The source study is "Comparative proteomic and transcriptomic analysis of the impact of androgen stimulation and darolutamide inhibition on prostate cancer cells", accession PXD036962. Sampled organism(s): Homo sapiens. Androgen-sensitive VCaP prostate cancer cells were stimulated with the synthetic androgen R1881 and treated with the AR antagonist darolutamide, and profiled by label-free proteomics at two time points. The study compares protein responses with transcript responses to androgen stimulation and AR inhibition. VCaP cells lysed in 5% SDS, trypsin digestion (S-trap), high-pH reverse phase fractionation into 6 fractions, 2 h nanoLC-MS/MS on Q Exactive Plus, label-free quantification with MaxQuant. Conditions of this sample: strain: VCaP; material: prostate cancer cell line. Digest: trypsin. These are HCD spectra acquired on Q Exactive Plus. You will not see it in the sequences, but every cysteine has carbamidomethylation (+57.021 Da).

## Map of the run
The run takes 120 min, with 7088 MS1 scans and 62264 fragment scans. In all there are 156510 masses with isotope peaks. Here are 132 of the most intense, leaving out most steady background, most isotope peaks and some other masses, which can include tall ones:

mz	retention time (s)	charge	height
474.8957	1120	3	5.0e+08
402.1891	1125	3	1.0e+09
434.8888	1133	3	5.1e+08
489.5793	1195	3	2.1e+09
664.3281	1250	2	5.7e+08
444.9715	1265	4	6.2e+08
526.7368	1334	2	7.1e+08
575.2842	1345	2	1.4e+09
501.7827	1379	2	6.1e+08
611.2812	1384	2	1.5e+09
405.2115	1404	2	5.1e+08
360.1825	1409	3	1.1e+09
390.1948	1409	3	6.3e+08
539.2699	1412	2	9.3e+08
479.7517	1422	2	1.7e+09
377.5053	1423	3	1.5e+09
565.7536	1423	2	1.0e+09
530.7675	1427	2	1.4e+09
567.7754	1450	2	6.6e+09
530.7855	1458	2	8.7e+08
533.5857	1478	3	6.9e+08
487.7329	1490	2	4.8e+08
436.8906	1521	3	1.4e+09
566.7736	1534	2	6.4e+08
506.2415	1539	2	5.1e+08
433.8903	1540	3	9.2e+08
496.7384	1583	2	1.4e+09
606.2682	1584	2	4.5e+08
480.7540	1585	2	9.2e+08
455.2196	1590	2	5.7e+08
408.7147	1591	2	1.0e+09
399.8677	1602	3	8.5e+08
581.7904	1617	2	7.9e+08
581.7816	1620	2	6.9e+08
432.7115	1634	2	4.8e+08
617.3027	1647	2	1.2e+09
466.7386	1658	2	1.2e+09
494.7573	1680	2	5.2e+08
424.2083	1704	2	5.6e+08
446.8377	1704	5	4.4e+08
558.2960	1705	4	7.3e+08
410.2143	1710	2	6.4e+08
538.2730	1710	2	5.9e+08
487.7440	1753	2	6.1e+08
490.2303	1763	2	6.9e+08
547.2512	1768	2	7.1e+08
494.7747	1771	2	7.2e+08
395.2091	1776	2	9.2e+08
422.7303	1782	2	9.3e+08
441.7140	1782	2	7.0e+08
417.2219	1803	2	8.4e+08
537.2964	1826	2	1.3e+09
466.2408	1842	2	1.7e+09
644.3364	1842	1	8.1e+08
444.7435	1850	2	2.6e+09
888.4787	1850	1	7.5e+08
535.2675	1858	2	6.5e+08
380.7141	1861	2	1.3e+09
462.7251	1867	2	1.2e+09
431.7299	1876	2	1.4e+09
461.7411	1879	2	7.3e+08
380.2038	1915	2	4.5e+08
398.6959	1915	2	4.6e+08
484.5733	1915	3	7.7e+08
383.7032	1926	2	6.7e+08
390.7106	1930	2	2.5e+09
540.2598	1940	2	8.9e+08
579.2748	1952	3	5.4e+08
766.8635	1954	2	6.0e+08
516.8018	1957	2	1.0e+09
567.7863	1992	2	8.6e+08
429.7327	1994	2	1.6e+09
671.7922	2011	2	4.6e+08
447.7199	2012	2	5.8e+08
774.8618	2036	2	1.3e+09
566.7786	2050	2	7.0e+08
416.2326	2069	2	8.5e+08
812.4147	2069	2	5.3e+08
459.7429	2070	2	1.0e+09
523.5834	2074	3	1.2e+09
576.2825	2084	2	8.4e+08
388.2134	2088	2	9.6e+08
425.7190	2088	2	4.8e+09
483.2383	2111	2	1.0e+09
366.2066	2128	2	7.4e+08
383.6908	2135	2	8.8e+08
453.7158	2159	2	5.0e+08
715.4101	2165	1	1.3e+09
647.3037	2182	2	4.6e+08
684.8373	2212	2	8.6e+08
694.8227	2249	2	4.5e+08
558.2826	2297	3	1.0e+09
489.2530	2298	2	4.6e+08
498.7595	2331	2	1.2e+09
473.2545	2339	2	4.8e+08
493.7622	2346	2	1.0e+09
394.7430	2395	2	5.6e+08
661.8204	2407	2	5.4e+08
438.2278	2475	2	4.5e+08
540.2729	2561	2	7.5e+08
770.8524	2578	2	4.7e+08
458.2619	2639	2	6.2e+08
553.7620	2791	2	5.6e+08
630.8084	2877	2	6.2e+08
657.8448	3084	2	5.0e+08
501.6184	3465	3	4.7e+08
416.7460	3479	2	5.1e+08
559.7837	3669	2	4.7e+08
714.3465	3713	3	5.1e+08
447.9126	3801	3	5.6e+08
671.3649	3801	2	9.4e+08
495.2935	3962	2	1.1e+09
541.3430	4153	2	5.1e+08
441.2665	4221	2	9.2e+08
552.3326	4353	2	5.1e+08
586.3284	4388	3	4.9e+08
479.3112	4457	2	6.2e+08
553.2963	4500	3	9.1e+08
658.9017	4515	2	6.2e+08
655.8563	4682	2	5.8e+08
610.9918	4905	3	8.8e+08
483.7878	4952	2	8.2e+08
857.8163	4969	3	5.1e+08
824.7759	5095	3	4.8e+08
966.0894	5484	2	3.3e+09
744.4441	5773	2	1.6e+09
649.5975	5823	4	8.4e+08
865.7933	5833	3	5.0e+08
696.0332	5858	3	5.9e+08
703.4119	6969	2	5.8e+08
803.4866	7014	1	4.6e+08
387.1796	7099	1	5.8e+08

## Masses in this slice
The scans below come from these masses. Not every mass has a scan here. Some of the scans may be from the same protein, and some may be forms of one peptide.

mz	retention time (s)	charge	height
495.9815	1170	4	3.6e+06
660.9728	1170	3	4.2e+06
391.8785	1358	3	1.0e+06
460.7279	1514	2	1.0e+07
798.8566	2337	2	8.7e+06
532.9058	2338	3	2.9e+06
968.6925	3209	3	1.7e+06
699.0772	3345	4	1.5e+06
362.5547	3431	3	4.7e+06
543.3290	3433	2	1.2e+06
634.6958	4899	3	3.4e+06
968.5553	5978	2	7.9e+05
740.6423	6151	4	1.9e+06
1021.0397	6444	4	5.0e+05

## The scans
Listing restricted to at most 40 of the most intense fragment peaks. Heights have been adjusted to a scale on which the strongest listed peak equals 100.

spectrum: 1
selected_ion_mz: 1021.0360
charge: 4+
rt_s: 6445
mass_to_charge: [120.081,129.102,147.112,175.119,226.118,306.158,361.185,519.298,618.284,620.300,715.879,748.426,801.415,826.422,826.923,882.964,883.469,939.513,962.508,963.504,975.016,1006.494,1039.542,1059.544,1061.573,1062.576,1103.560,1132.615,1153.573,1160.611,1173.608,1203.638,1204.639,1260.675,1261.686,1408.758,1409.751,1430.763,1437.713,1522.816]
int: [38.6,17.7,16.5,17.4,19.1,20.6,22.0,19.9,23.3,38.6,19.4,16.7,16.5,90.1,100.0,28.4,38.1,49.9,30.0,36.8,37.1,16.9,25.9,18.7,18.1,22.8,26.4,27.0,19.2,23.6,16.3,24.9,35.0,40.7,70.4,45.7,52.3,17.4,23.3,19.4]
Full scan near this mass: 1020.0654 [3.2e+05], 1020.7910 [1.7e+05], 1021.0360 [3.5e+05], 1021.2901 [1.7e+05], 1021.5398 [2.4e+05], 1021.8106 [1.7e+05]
Proposed sequence: EYLESQSQKPVSALLSLEQ[Deamidated]ALLPAILPSRPSDAADEGR picked at isotope +1
Chance of being right: 70%
Alternatives: EYLESQSQKPVSALLSLEQALLPAILPSRPSDAADEGR picked at isotope +2 (prob. 10%)
The extra dalton could be deamidation or an isotope peak.
Source protein: Glycerol-3-phosphate acyltransferase 1, mitochondrial (GPAM, Q9HCL2), if the peptide is right
Fragment matches, taking the likeliest candidate: 175.12 is y1 | 361.19 is y3 | 618.28 is y6 | 620.30 is y12-H2O++ | 826.42 is y16++ | 826.92 is y16++ iso1 | 882.96 is y17++ | 883.47 is y17++ iso1 | 939.51 is y18++ | 975.02 is y19++ | 1039.54 is y20++ | 1160.61 is y22++ | 1260.68 is y24++

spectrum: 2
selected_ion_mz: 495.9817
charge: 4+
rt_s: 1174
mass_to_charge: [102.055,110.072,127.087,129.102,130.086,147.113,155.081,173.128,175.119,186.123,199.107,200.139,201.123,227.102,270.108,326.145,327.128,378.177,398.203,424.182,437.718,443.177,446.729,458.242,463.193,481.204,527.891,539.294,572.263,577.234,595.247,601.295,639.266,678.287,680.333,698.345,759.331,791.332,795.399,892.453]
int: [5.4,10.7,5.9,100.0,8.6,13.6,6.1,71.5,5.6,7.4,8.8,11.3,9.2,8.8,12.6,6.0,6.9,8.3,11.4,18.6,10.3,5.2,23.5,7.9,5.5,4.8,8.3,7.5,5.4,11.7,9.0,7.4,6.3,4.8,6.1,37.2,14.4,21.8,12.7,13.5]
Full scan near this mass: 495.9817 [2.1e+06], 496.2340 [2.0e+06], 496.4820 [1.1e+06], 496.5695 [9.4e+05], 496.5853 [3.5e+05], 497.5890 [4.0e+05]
Proposed sequence: SLAKPETDKEQDSEM[Oxidation]EK
Chance of being right: 90%
Source protein: Nuclear autoantigenic sperm protein (NASP, P49321)
Fragment matches: 102.06 is immonium E | 129.10 is y1-H2O | 130.09 is y1-NH3 | 147.11 is y1 | 173.13 is a2 | 201.12 is b2 | 443.18 is internal PETD | 527.89 is y13+++ | 639.27 is y5 | 678.29 is y11++ | 759.33 is y13-CH4SO++ | 791.33 is y13++
Probably co-isolated: GGGPGPGDPPPSETHK (3+, m/z 496.23): 326.15 is b5 | 595.25 is b8 | 601.30 is y5 | 698.35 is y6 | 795.40 is y7 | 892.45 is y8

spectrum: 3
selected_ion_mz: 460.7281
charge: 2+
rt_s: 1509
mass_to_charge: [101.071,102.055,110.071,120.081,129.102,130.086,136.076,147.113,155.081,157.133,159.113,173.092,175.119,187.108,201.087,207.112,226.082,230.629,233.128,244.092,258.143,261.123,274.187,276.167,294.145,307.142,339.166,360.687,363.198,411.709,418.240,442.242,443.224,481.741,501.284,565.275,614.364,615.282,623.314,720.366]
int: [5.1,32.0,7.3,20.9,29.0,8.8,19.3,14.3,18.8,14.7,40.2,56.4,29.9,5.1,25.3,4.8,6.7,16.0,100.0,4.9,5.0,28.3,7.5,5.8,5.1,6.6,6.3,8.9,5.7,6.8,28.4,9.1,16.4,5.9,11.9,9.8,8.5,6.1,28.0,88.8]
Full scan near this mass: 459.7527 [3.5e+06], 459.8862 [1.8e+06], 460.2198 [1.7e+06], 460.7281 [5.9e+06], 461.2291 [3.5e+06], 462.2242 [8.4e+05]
Proposed sequence: AEPYPTSR
Chance of being right: 99%
Source protein: COUP transcription factor 2 (NR2F2, P24468) (or a close relative)
Fragment matches: 102.06 is immonium E | 136.08 is immonium Y | 173.09 is a2 | 175.12 is y1 | 201.09 is b2 | 230.63 is y4++ | 233.13 is internal PY-CO | 261.12 is internal PY | 360.69 is y6++ | 363.20 is y3 | 442.24 is y4-H2O | 443.22 is y4-NH3 | 623.31 is y5 | 720.37 is y6

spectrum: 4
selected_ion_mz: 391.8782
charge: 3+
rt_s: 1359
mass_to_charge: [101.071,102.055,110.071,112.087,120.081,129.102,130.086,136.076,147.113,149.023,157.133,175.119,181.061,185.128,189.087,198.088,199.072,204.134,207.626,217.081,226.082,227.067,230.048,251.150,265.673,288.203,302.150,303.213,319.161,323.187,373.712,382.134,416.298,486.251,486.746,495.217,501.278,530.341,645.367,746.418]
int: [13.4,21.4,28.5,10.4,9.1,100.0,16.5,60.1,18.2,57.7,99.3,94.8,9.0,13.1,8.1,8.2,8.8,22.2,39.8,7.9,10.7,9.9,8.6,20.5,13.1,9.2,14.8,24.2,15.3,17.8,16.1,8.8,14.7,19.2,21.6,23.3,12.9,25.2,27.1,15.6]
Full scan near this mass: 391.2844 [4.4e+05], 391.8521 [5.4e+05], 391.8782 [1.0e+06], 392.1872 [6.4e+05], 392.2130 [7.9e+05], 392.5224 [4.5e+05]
Proposed sequence: AIQDTN[Deamidated]NLKR
Chance of being right: 98%
Source protein: Protein Njmu-R1 (C17orf75, Q9HAS0)
Fragment matches: 101.07 is immonium Q | 112.09 is immonium R-NH3 | 157.13 is a2 | 175.12 is y1 | 185.13 is b2 | 189.09 is internal DT-CO | 199.07 is internal DT-H2O | 217.08 is internal DT | 265.67 is y4++ | 303.21 is y2 | 323.19 is y5++ | 373.71 is y6++ | 416.30 is y3 | 486.25 is y8-H2O++ | 486.75 is y8-NH3++ | 530.34 is y4 | 645.37 is y5 | 746.42 is y6

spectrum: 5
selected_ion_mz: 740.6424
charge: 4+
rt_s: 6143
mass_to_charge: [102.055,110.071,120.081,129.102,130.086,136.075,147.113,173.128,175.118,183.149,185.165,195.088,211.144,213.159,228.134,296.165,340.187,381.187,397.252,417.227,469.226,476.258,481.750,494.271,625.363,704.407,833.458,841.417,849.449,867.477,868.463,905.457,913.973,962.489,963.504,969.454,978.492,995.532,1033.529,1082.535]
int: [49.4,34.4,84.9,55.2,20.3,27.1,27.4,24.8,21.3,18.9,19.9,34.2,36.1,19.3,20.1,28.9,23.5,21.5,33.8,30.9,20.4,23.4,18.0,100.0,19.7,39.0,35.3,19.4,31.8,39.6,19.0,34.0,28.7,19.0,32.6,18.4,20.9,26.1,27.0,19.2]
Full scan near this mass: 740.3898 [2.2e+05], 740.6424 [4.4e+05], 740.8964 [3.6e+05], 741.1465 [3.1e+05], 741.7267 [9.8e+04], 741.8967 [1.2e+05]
Proposed sequence: GHSVLPLEEAVEGFKEQIQNQLDHLK picked at isotope +1
Chance of being right: 99%
Source protein: Zinc finger protein RFP (TRIM27, P14373)
Fragment matches: 102.06 is immonium E | 110.07 is immonium H | 120.08 is immonium F | 129.10 is y1-H2O | 130.09 is y1-NH3 | 147.11 is y1 | 183.15 is internal LP-CO | 185.17 is internal VL-CO | 195.09 is b2 | 211.14 is internal LP | 213.16 is internal VL | 296.17 is b6++ | 340.19 is internal PLE | 381.19 is b4 | 397.25 is y3 | 417.23 is b8++ | 469.23 is internal PLEE | 476.26 is b5-H2O | 481.75 is b9++ | 494.27 is b5 | 625.36 is y5 | 704.41 is b7 | 833.46 is b8 | 849.45 is y14++ | 867.48 is y7 | 905.46 is y15-NH3++ | 913.97 is y15++ | 962.49 is b9 | 963.50 is y16++ | 978.49 is y8-NH3 | 995.53 is y8 | 1033.53 is b10

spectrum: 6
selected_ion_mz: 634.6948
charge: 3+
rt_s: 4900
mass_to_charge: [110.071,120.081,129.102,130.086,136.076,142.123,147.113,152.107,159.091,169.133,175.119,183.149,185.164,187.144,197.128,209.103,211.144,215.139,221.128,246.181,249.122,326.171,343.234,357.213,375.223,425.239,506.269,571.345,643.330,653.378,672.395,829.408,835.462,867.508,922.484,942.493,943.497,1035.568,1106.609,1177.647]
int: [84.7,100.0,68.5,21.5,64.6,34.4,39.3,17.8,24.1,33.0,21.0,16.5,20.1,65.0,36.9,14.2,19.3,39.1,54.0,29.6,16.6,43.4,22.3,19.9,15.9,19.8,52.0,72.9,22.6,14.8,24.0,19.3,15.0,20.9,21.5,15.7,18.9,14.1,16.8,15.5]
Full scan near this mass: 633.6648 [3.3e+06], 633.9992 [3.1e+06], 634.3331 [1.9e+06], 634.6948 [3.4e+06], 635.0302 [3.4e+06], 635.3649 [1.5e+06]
Proposed sequence: LTFLLHAALSYTPVEVK
Chance of being right: 99%
Source protein: Protein Njmu-R1 (C17orf75, Q9HAS0)
Fragment matches: 110.07 is immonium H | 120.08 is immonium F | 129.10 is y1-H2O | 130.09 is y1-NH3 | 136.08 is immonium Y | 147.11 is y1 | 187.14 is a2 | 197.13 is b2-H2O | 209.10 is internal HA | 215.14 is b2 | 221.13 is internal TF-CO | 246.18 is y2 | 249.12 is internal TF | 326.17 is internal PVE | 357.21 is y3-H2O | 375.22 is y3 | 425.24 is internal PVEV | 571.35 is y5 | 672.40 is y6 | 835.46 is y7 | 867.51 is b8 | 922.48 is y8 | 1035.57 is y9 | 1106.61 is y10 | 1177.65 is y11

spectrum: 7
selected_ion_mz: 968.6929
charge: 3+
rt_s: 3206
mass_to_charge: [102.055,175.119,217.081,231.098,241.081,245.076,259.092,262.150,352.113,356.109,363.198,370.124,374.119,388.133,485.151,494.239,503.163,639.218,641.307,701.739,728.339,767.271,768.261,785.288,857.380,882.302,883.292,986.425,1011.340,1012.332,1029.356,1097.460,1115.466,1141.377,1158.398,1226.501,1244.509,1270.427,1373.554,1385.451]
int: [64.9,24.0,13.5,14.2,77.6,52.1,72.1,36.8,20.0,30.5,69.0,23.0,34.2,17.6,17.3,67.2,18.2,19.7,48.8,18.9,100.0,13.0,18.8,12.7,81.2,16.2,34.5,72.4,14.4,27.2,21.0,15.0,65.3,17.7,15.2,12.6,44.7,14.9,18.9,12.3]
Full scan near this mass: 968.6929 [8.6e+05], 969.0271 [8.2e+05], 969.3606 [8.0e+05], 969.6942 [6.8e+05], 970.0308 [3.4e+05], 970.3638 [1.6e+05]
Proposed sequence: QHCTEEDEEEDEEEEEESFMTSR
Chance of being right: 99%
Source protein: Serine/threonine-protein phosphatase 4 regulatory subunit 2 (PPP4R2, Q9NY27)
Fragment matches: 102.06 is immonium E | 175.12 is y1 | 217.08 is internal ES | 231.10 is internal TE | 241.08 is internal EE-H2O | 245.08 is internal ED | 259.09 is internal EE | 262.15 is y2 | 356.11 is internal EED-H2O | 363.20 is y3 | 370.12 is internal EEE-H2O | 374.12 is internal EED | 388.13 is internal EEE | 494.24 is y4 | 503.16 is internal EEDE | 639.22 is b5-NH3 | 641.31 is y5 | 701.74 is b11++ | 728.34 is y6 | 767.27 is b6-H2O | 768.26 is b6-NH3 | 785.29 is b6 | 857.38 is y7 | 882.30 is b7-H2O | 883.29 is b7-NH3 | 986.43 is y8 | 1011.34 is b8-H2O | 1012.33 is b8-NH3 | 1029.36 is b8 | 1097.46 is y9-H2O | 1115.47 is y9 | 1141.38 is b9-NH3 | 1158.40 is b9 | 1226.50 is y10-H2O | 1244.51 is y10 | 1373.55 is y11 | 1385.45 is b11-NH3

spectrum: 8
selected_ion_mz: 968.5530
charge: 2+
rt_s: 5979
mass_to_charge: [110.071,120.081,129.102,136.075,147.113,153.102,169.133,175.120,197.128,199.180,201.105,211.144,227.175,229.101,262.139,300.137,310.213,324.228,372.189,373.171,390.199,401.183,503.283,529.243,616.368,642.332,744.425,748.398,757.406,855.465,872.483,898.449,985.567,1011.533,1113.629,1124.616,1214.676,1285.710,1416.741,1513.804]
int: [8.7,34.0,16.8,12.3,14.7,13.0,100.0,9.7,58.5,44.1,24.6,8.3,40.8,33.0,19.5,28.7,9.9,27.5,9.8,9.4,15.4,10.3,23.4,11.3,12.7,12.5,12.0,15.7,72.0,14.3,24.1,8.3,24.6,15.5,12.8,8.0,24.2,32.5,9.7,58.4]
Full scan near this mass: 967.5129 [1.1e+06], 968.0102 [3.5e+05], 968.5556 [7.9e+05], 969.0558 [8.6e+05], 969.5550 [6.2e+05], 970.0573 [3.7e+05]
Proposed sequence: LIPVPMATQIQQLLQDK
Chance of being right: 99%
Source protein: Vam6/Vps39-like protein (VPS39, Q96JC1)
Fragment matches: 129.10 is y1-H2O | 147.11 is y1 | 169.13 is internal PV-CO | 197.13 is internal PV | 199.18 is a2 | 201.11 is internal PM-CO | 211.14 is internal IP | 227.18 is b2 | 229.10 is internal PM | 262.14 is y2 | 300.14 is internal PMA | 310.21 is internal IPV | 324.23 is b3 | 372.19 is y3-H2O | 373.17 is y3-NH3 | 390.20 is y3 | 401.18 is internal PMAT | 503.28 is y4 | 529.24 is internal PMATQ | 616.37 is y5 | 642.33 is internal PMATQI | 744.43 is y6 | 748.40 is y13-H2O++ | 757.41 is y13++ | 855.47 is y15++ | 872.48 is y7 | 985.57 is y8 | 1113.63 is y9 | 1214.68 is y10 | 1285.71 is y11 | 1416.74 is y12 | 1513.80 is y13

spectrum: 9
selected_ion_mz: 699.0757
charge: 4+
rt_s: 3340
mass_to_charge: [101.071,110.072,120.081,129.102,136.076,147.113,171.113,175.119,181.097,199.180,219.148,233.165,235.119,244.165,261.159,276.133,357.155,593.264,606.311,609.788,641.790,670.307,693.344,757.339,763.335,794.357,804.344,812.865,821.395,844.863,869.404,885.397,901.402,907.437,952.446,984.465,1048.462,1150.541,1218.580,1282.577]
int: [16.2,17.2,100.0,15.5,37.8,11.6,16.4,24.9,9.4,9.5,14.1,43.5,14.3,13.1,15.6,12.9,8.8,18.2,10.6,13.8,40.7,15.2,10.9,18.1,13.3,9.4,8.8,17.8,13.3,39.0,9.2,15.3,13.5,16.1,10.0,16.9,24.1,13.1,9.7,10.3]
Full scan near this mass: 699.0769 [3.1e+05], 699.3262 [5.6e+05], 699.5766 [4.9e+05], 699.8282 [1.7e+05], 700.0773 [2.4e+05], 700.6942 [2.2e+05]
Proposed sequence: IFQGSFGGPTLYENPHYQSPNM[Oxidation]HR
Chance of being right: 90%
Source protein: Ribosome biogenesis protein BRX1 homolog (BRIX1, Q8TDN6)
Fragment matches: 101.07 is immonium Q | 110.07 is immonium H | 120.08 is immonium F | 136.08 is immonium Y | 175.12 is y1 | 233.17 is a2 | 235.12 is internal PH | 261.16 is b2 | 276.13 is internal FQ | 593.26 is y9++ | 606.31 is y5-CH4SO | 609.79 is y10-CH4SO++ | 641.79 is y10++ | 670.31 is y5 | 693.34 is y6-CH4SO | 757.34 is y6 | 763.34 is y12++ | 812.87 is y13-CH4SO++ | 821.40 is y7-CH4SO | 844.86 is y13++ | 869.40 is y14-CH4SO++ | 885.40 is y7 | 901.40 is y14++ | 984.47 is y8-CH4SO | 1048.46 is y8 | 1218.58 is y10-CH4SO | 1282.58 is y10

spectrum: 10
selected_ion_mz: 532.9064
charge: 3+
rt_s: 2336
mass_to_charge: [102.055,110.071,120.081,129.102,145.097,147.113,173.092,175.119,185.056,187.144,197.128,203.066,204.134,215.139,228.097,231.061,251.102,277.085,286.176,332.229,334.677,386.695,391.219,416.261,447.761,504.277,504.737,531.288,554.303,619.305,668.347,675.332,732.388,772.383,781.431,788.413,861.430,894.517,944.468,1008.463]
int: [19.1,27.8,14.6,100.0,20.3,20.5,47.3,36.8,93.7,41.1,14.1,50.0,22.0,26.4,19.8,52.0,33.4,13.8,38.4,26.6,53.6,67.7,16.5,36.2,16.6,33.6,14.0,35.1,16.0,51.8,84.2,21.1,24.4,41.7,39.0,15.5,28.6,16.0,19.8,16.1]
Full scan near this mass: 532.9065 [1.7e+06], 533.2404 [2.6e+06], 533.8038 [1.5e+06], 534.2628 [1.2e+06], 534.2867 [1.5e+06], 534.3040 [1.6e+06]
Proposed sequence: DDGSTLM[Oxidation]EIDGDKGK
Chance of being right: 99%
Source protein: Actin-like protein 6A (ACTL6A, O96019)
Fragment matches: 102.06 is immonium E | 129.10 is y1-H2O | 147.11 is y1 | 203.07 is a2 | 204.13 is y2 | 231.06 is b2 | 332.23 is y3 | 504.28 is y5 | 504.74 is y9++ | 619.31 is y6 | 732.39 is y7 | 861.43 is y8 | 944.47 is y9-CH4SO | 1008.46 is y9
Probably co-isolated: TALIHDGLAR (2+, m/z 533.80): 173.09 is b2 | 175.12 is y1 | 286.18 is b3 | 416.26 is y4 | 531.29 is y5 | 668.35 is y6 | 781.43 is y7 | 894.52 is y8

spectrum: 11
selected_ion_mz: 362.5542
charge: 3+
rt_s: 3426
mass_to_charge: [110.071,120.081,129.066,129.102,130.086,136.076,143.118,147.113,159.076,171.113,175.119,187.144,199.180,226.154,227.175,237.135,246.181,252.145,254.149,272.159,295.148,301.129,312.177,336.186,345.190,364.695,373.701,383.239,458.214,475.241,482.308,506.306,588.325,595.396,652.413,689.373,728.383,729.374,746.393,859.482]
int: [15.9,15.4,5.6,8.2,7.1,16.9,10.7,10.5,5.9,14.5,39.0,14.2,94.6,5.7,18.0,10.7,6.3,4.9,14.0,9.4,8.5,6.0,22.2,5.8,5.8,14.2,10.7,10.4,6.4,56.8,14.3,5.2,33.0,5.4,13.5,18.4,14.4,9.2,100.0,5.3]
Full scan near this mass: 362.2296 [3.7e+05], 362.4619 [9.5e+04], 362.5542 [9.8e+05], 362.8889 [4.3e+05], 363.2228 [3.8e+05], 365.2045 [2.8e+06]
Proposed sequence: LLIGTLYHR
Chance of being right: 99%
Source protein: Serum paraoxonase/arylesterase 2 (PON2, Q15165)
Fragment matches: 110.07 is immonium H | 136.08 is immonium Y | 143.12 is internal IG-CO | 159.08 is internal GT | 171.11 is internal IG | 175.12 is y1 | 199.18 is a2 | 227.18 is b2 | 254.15 is internal IGT-H2O | 272.16 is internal IGT | 295.15 is y2-NH3 | 301.13 is internal YH | 312.18 is y2 | 336.19 is y5-H2O++ | 345.19 is y5++ | 364.70 is y6-H2O++ | 373.70 is y6++ | 458.21 is y3-NH3 | 475.24 is y3 | 588.33 is y4 | 689.37 is y5 | 728.38 is y6-H2O | 729.37 is y6-NH3 | 746.39 is y6 | 859.48 is y7

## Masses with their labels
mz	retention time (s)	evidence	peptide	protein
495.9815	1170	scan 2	SLAKPETDKEQDSEM[Oxidation]EK	NASP
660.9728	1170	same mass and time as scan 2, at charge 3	SLAKPETDKEQDSEM[Oxidation]EK	NASP
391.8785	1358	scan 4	AIQDTN[Deamidated]NLKR	C17orf75
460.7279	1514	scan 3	AEPYPTSR	NR2F2 (or a close relative)
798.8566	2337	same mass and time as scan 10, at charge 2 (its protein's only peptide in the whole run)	DDGSTLM[Oxidation]EIDGDKGK	ACTL6A (rests on one peptide)
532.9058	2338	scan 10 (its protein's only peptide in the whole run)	DDGSTLM[Oxidation]EIDGDKGK	ACTL6A (rests on one peptide)
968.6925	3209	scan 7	QHCTEEDEEEDEEEEEESFMTSR	PPP4R2
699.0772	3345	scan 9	IFQGSFGGPTLYENPHYQSPNM[Oxidation]HR	BRIX1
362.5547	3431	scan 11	LLIGTLYHR	PON2
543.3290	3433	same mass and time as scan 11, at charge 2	LLIGTLYHR	PON2
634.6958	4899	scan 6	LTFLLHAALSYTPVEVK	C17orf75
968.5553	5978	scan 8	LIPVPMATQIQQLLQDK	VPS39
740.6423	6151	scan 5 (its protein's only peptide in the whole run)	GHSVLPLEEAVEGFKEQIQNQLDHLK picked at isotope +1	TRIM27 (rests on one peptide)
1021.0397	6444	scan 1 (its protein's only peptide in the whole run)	EYLESQSQKPVSALLSLEQ[Deamidated]ALLPAILPSRPSDAADEGR picked at isotope +1 (uncertain)	GPAM, if the peptide is right (rests on one peptide)

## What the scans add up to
- Scans 4 and 6: 2 peptides of Protein Njmu-R1 (C17orf75, Q9HAS0). These scans cover residues 217-233 and 326-335 of its 396 residues.